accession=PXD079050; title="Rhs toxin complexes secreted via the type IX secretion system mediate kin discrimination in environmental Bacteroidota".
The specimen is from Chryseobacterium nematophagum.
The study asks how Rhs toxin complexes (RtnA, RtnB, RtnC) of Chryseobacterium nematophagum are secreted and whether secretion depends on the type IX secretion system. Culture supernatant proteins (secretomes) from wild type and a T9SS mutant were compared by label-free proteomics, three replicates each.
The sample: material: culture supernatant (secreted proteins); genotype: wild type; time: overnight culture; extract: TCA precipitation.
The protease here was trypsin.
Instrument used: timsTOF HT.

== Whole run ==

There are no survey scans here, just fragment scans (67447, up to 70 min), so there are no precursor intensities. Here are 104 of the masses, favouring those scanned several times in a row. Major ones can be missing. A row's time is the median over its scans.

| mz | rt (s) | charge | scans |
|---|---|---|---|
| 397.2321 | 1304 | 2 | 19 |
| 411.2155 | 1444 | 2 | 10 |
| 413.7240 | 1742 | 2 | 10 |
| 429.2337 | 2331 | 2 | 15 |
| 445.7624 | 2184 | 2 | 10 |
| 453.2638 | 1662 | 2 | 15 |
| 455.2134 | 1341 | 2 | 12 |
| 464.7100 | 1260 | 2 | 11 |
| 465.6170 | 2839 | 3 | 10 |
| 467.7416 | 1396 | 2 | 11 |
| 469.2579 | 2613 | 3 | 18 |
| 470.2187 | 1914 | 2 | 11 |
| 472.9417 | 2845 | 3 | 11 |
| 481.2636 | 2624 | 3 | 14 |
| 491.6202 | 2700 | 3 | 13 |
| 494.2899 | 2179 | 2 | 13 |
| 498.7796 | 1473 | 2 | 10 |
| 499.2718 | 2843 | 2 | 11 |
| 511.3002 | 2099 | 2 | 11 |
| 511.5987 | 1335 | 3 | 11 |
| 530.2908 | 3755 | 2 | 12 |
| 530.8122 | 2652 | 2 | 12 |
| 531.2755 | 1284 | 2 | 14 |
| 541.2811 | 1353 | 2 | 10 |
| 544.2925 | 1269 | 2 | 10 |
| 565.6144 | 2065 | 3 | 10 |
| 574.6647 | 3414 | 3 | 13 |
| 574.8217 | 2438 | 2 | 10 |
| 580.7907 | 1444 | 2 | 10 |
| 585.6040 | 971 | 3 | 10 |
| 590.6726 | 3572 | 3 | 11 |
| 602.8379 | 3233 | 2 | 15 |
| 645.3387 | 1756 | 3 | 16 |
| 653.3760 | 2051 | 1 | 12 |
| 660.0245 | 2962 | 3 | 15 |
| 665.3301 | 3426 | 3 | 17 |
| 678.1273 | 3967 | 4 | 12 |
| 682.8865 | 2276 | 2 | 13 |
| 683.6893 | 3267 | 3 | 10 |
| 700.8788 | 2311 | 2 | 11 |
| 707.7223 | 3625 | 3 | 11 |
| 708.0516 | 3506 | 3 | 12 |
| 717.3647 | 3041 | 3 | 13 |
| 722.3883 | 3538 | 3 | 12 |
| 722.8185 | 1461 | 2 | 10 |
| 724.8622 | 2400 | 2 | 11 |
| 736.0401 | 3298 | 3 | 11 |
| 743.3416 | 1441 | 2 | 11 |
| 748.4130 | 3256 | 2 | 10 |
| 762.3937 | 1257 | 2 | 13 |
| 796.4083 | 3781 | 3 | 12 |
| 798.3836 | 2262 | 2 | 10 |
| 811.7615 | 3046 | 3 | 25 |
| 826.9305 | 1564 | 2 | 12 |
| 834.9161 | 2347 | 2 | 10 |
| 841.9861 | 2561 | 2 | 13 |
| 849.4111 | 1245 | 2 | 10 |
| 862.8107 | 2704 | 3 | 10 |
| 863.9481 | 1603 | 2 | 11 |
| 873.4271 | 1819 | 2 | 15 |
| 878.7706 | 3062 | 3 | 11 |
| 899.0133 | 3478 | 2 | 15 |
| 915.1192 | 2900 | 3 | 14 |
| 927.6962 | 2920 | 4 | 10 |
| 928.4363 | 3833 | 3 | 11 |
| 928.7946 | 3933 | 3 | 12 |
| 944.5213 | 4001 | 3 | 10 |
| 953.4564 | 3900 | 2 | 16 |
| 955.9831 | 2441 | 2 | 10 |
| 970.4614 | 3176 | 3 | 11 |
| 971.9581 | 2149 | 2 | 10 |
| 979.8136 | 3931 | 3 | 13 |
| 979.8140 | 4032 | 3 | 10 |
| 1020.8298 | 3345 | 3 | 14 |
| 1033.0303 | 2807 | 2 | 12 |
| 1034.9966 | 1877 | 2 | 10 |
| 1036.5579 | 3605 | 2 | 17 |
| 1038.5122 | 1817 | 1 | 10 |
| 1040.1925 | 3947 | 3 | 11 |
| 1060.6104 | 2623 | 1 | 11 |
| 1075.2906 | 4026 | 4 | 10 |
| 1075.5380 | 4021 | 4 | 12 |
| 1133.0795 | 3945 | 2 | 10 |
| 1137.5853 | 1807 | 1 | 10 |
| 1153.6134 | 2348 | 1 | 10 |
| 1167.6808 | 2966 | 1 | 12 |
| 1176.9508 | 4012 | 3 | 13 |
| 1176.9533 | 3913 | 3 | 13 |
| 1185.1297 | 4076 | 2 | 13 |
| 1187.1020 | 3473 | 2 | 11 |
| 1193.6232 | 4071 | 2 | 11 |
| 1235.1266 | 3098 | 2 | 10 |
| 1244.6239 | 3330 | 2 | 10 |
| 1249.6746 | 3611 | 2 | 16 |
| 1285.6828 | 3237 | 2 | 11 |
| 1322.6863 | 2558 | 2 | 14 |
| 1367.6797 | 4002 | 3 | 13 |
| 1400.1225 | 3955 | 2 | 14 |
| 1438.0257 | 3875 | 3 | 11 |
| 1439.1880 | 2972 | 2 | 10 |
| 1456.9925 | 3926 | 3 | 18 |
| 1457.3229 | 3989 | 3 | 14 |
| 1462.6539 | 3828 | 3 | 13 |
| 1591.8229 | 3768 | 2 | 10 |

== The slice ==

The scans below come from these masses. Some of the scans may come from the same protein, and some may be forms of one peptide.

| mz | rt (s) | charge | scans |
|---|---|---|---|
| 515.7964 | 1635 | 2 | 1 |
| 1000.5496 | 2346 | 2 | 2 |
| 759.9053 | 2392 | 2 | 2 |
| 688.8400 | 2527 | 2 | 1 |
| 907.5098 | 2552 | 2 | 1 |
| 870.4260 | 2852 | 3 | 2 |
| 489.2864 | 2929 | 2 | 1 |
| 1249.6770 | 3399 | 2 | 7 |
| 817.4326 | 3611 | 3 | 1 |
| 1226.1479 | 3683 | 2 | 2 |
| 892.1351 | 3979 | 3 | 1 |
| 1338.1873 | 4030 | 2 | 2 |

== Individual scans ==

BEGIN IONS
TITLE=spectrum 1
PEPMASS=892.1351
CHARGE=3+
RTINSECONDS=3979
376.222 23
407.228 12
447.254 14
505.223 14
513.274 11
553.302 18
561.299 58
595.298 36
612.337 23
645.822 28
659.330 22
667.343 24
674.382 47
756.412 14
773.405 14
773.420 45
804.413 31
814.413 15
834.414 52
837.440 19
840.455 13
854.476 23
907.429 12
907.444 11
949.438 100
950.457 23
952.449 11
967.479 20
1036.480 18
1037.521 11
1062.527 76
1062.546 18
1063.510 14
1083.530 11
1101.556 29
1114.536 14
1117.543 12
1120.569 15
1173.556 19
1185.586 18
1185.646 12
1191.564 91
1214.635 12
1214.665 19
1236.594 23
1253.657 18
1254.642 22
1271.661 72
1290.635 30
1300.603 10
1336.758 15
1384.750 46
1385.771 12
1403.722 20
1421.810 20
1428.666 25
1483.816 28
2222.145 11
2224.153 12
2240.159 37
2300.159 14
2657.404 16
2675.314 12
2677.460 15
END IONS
Identified fragments: 376.222 (y4); 447.254 (y5 +A); 561.299 (y6 +N); 674.382 (y7 +L); 834.414 (y8 +C(cam)); 949.438 (y9 +D); 1062.527 (y10 +L); 1191.564 (y11 +E); 1290.635 (y12 +V); 645.822 (y12^2); 1403.722 (y13 +L); 2240.159 (y21); 1120.569 (y21^2); 773.420 (b7); 1101.556 (b10 +VDN); 1214.635 (b11 +I); 1271.661 (b12 +G); 1384.750 (b13 +L); 1483.816 (b14 +V); 1173.556 (y11-H2O); 2222.145 (y21-H2O); 854.476 (b8-H2O); 1253.657 (b12-H2O); 1254.642 (b12-NH3); 667.343 (int. PQIVDN)
Potential peptides:
- LSSFPQIVDNIGLVELDC(cam)LNATGAK, probability 99%
Protein: DUF4352 domain-containing protein (D1632_07975, A0A3M7LBH6)

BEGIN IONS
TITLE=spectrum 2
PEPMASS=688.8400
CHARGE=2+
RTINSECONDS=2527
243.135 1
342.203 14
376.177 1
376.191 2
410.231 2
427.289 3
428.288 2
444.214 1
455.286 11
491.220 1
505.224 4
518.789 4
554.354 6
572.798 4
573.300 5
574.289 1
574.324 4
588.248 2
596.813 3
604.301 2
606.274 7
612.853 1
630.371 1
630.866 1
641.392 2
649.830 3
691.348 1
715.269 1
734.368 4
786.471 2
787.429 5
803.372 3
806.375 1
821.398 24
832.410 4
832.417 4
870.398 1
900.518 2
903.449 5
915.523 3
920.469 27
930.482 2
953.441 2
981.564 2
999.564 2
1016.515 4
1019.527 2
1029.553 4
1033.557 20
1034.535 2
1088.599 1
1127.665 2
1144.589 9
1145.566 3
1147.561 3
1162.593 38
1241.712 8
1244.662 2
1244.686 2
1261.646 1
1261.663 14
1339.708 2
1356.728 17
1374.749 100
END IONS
Identified fragments: nothing assigned
Potential peptides: no confident match
Part of the spectrum fits: NIESVEVIDGSGR/2 at m/z 687.85, with 376.191 (y4); 491.220 (y5); 604.301 (y6); 832.417 (y8); 1147.561 (y11)

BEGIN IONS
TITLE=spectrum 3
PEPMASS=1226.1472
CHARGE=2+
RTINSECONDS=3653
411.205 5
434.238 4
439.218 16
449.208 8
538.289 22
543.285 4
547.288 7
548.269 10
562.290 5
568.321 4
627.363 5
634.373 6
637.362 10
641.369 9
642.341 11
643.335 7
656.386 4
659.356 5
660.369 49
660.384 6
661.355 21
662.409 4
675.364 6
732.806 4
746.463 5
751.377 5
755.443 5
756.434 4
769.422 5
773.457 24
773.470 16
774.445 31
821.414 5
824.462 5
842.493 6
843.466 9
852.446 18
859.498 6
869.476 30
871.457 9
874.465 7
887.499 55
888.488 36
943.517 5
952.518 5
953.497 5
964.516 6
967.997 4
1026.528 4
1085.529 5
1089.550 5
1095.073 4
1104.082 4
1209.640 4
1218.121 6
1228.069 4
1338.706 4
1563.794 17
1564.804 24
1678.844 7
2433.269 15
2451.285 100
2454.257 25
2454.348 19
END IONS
Identified fragments: 439.218 (y3 +YEK); 538.289 (y4 +V); 637.362 (y5 +V); 852.446 (y7 +TN); 1338.706 (y11); 1564.804 (y13 +PE); 1678.844 (y14 +N); 547.288 (b5); 660.369 (b6 +L); 773.457 (b7 +L); 887.499 (b8 +N); 643.335 (b6-NH3); 755.443 (b7-H2O); 756.434 (b7-NH3); 869.476 (b8-H2O); 1209.640 (b11-NH3); 2451.285 (p)
Potential peptides:
- VFTAQLLNPELPQ(deam)FTNVVYEK, probability 60%
- VFTAQLLN(deam)PELPQFTNVVYEK, probability 20%
Protein: Gliding motility protein (D1632_13405, A0A3M7LAW6)

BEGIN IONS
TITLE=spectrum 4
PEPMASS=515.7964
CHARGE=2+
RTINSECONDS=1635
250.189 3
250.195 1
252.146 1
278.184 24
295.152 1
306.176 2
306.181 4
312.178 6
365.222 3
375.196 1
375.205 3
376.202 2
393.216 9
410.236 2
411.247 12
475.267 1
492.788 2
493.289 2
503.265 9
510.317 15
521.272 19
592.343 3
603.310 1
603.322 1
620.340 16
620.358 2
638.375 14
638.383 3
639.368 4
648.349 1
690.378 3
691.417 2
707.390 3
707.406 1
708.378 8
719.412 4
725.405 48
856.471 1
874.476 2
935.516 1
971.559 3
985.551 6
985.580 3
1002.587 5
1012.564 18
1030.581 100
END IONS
Identified fragments: nothing assigned
Potential peptides: not identified

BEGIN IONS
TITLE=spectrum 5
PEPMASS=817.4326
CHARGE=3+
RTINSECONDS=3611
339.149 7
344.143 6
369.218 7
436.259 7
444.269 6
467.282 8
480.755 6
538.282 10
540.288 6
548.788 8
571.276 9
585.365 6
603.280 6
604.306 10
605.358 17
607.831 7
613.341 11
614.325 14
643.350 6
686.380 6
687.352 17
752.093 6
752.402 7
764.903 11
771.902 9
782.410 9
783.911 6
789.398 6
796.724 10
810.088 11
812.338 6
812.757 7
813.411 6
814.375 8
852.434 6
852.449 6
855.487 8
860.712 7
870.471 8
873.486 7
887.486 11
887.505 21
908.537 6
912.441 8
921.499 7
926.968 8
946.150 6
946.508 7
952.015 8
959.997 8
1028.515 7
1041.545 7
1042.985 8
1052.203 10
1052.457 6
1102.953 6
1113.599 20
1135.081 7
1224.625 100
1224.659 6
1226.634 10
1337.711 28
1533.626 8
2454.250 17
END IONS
Identified fragments: 538.282 (y4); 852.449 (y7 +TNV); 1224.625 (y10 +PQF); 1337.711 (y11 +L); 782.410 (y13^2 +PE); 887.505 (b8); 1113.599 (b10 +PE); 604.306 (y10-NH3^2); 643.350 (b6-NH3); 870.471 (b8-NH3); 687.352 (int. PQFTNV)
Potential peptides:
- VFTAQLLNPELPQFTNVVYEK, probability 90%
Protein: Gliding motility protein (D1632_13405, A0A3M7LAW6)

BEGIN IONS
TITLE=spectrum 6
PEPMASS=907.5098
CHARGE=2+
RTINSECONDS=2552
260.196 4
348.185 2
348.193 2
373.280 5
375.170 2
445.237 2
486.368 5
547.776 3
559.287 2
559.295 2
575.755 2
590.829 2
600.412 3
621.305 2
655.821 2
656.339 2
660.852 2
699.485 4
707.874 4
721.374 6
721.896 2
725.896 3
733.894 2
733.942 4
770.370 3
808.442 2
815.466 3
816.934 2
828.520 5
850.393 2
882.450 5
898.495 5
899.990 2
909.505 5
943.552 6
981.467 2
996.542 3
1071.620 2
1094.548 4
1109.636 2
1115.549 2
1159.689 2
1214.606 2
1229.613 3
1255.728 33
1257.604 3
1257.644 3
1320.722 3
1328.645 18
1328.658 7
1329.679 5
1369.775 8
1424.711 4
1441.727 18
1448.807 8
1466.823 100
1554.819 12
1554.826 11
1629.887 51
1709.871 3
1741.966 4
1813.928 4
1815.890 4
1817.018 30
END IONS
Identified fragments: nothing assigned
Potential peptides: no reliable match

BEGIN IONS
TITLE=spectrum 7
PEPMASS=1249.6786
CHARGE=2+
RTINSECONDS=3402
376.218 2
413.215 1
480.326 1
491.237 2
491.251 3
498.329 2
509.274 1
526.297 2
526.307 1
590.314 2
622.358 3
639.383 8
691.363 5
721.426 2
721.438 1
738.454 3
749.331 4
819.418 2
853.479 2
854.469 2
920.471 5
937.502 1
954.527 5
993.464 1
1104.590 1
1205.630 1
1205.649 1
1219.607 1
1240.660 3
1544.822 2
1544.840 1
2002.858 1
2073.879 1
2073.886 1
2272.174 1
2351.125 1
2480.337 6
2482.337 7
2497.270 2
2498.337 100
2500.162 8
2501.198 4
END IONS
Identified fragments: nothing assigned
Potential peptides: no peptide assigned

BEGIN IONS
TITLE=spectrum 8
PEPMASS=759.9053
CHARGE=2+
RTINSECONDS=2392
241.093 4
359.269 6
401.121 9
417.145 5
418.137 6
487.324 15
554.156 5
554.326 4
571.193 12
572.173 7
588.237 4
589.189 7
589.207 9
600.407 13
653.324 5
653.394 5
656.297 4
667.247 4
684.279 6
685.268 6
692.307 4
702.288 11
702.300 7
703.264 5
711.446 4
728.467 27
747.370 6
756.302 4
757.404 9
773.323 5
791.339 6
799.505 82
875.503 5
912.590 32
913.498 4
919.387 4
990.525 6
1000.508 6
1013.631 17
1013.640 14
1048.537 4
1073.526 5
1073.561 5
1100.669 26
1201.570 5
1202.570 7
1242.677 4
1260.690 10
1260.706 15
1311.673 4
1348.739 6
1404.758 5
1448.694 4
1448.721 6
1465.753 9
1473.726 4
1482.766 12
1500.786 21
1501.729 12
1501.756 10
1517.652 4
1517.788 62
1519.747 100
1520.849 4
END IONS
Identified fragments: 359.269 (y3 +LVK); 487.324 (y4 +Q); 600.407 (y5 +L); 728.467 (y6 +Q); 799.505 (y7 +A); 912.590 (y8 +I); 1013.631 (y9 +T); 1100.669 (y10 +S); 1260.706 (y11 +C(cam)); 1404.758 (y13 +GS); 791.339 (b8); 919.387 (b9 +Q); 711.446 (y6-NH3); 1242.677 (y11-H2O); 241.093 (b3-H2O); 401.121 (b4-H2O); 589.207 (b6-H2O); 702.288 (b7-H2O); 703.264 (b7-NH3); 773.323 (b8-H2O)
Potential peptides:
- NGSC(cam)STIAQLQLVK, probability 99%
Protein: Gliding motility protein (D1632_13405, A0A3M7LAW6)

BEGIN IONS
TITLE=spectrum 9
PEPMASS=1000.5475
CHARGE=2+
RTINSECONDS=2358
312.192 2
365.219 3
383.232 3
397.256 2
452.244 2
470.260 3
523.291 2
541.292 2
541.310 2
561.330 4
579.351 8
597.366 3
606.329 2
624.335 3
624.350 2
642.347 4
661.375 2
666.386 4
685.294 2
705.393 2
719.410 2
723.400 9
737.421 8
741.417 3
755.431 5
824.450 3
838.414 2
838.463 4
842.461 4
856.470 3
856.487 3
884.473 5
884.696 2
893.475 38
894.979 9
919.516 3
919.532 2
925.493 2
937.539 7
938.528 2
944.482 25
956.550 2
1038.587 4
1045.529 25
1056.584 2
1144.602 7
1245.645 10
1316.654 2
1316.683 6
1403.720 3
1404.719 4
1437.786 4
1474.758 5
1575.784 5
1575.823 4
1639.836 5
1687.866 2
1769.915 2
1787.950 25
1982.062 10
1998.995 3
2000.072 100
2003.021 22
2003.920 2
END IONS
Identified fragments: 397.256 (y3 +HLK); 661.375 (y5 +TY); 944.482 (y8 +PGE); 1045.529 (y9 +T); 1144.602 (y10 +V); 1245.645 (y11 +T); 1316.683 (y12 +A); 1403.720 (y13 +S); 1474.758 (y14 +A); 1575.784 (y15 +T); 893.475 (y17^2 +PL); 312.192 (b3 +TIP); 597.366 (b6 +LTA); 755.431 (b8 +SA); 856.470 (b9 +T); 1056.584 (b11 +VT); 884.473 (y17-H2O^2); 579.351 (b6-H2O); 666.386 (b7-H2O); 737.421 (b8-H2O); 838.463 (b9-H2O); 937.539 (b10-H2O); 1038.587 (b11-H2O); 2000.072 (p); 383.232 (int. PLTA); 470.260 (int. PLTAS); 685.294 (int. PGETYH); 1404.719 (y13 M+1)
Potential peptides:
- TIPLTASATVTPGETYHLK, probability 99%
Protein: Gliding motility protein (D1632_13405, A0A3M7LAW6)

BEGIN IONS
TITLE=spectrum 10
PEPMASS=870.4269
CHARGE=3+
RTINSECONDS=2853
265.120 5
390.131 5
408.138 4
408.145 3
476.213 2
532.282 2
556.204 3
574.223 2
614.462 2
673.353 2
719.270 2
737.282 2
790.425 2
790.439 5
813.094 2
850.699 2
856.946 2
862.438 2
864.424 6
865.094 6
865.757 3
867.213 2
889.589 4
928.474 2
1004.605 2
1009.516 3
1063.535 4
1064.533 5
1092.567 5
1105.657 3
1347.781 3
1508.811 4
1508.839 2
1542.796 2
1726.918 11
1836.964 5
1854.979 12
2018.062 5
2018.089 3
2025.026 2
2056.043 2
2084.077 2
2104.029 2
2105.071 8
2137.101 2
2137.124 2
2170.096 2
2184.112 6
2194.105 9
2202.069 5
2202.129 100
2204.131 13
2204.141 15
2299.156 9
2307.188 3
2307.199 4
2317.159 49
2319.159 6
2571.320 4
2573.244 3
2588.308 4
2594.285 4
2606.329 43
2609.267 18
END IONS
Identified fragments: 614.462 (y5); 889.589 (y8 +GFA); 1004.605 (y9 +D); 1105.657 (y10 +T); 1508.811 (y13 +C(cam)DK); 790.425 (y14^2 +A); 1726.918 (y15 +F); 1854.979 (y16 +Q); 2018.062 (y17 +Y); 1009.516 (y17^2); 2105.071 (y18 +S); 2202.129 (y19 +P); 2317.159 (y20 +D); 408.138 (b3 +EYD); 1836.964 (y16-H2O); 2184.112 (y19-H2O); 1092.567 (y19-H2O^2); 2299.156 (y20-H2O); 390.131 (b3-H2O); 574.223 (b5-H2O); 737.282 (b6-H2O); 265.120 (a2); 864.424 (p-H2O^3); 2609.267 (p); 476.213 (int. PSYQ)
Potential peptides:
- EYDPSYQFAC(cam)DKTDGFALLLKK, probability 99%
Protein: Gliding motility protein (D1632_13405, A0A3M7LAW6)

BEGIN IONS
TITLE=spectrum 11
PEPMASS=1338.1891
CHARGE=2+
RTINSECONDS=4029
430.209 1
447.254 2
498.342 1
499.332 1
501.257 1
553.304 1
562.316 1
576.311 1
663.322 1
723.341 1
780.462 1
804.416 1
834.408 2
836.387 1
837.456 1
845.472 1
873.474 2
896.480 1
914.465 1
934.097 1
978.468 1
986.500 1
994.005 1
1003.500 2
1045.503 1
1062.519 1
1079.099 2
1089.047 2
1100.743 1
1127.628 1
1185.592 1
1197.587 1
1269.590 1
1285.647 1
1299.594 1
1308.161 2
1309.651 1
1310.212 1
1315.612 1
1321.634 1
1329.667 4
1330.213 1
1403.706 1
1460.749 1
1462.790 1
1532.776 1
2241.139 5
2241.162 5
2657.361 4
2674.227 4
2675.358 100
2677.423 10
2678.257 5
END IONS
Relative to scan 1, the neutral mass is about 0.98 Da heavier. Shared peaks include scan 1's y5, y8, y10 and y13. Moved by the same mass: that scan's y21 to 2241.139.
Identified fragments: 447.254 (y5); 834.408 (y8 +C(cam)LN); 1062.519 (y10 +LD); 1403.706 (y13 +LVE); 1460.749 (y14 +G); 2241.139 (y21); 873.474 (b8); 1045.503 (y10-NH3); 1185.592 (y22-H2O^2); 845.472 (a8); 1329.667 (p-NH3^2); 2675.358 (p)
Potential peptides:
- LSSFPQ(deam)IVDNIGLVELDC(cam)LNATGAK, probability 80%
Protein: DUF4352 domain-containing protein (D1632_07975, A0A3M7LBH6), if the peptide is right

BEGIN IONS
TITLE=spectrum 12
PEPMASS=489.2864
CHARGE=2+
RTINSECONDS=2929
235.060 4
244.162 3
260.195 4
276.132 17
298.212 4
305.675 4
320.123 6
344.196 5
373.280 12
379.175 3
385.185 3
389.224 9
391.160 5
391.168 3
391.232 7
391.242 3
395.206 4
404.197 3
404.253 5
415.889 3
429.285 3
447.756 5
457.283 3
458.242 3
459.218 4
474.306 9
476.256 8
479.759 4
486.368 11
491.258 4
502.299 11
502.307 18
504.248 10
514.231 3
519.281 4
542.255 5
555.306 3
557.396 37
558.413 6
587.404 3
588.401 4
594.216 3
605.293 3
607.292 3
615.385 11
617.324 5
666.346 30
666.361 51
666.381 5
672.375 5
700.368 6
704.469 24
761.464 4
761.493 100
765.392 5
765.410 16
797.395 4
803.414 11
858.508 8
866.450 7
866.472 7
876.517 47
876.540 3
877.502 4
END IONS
Identified fragments: 260.195 (y2 +LK); 373.280 (y3 +L); 486.368 (y4 +L); 557.396 (y5 +A); 704.469 (y6 +F); 761.493 (y7 +G); 876.517 (y8 +D); 605.293 (b6); 858.508 (y8-H2O); 700.368 (b7-H2O); 276.132 (int. GFA); 298.212 (int. ALL); 320.123 (int. DGF); 391.160 (int. DGFA)
Potential peptides:
- TDGFALLLK, probability 99%
Protein: Gliding motility protein (D1632_13405, A0A3M7LAW6)

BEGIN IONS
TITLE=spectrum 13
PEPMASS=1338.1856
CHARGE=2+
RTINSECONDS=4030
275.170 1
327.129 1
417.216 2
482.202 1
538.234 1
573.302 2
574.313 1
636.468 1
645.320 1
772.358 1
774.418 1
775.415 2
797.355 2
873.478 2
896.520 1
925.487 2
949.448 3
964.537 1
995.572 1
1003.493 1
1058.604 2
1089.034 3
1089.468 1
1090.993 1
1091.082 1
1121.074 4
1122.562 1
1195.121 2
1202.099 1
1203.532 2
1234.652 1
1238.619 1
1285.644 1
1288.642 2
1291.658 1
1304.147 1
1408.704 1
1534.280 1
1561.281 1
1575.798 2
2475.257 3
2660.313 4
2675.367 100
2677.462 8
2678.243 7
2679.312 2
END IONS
Identified fragments: 275.170 (y3 +GAK); 949.448 (y9); 1121.074 (y21^2); 2475.257 (y23 +SF); 774.418 (b7); 873.478 (b8 +V); 417.216 (b4-H2O); 2675.367 (p)
Potential peptides:
- LSSFPQ(deam)IVDNIGLVELDC(cam)LNATGAK, probability 65%
- LSSFPQIVDN(deam)IGLVELDC(cam)LNATGAK, probability 5%
Protein: DUF4352 domain-containing protein (D1632_07975, A0A3M7LBH6), if the peptide is right

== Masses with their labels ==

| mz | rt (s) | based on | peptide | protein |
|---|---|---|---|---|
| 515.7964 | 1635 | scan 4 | unknown | - |
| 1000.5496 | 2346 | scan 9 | TIPLTASATVTPGETYHLK | Gliding motility protein (A0A3M7LAW6) |
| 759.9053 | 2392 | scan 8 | NGSC(cam)STIAQLQLVK | Gliding motility protein (A0A3M7LAW6) |
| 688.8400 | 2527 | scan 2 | unknown | - |
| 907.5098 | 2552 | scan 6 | unknown | - |
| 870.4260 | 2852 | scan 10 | EYDPSYQFAC(cam)DKTDGFALLLKK | Gliding motility protein (A0A3M7LAW6) |
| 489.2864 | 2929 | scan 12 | TDGFALLLK | Gliding motility protein (A0A3M7LAW6) |
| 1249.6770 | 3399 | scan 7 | unknown | - |
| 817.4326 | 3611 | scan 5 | VFTAQLLNPELPQFTNVVYEK | Gliding motility protein (A0A3M7LAW6) |
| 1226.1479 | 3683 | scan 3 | VFTAQLLNPELPQ(deam)FTNVVYEK (site uncertain) | Gliding motility protein (A0A3M7LAW6) |
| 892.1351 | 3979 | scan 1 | LSSFPQIVDNIGLVELDC(cam)LNATGAK | DUF4352 domain-containing protein (A0A3M7LBH6) |
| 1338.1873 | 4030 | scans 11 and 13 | LSSFPQ(deam)IVDNIGLVELDC(cam)LNATGAK (uncertain) | DUF4352 domain-containing protein (A0A3M7LBH6), if the peptide is right |

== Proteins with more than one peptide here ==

- Scans 3, 5, 8, 9, 10 and 12: 5 peptides of Gliding motility protein (D1632_13405, A0A3M7LAW6). These scans cover residues 182-203, 260-278, 460-473 and 1026-1046 of its 1199 residues.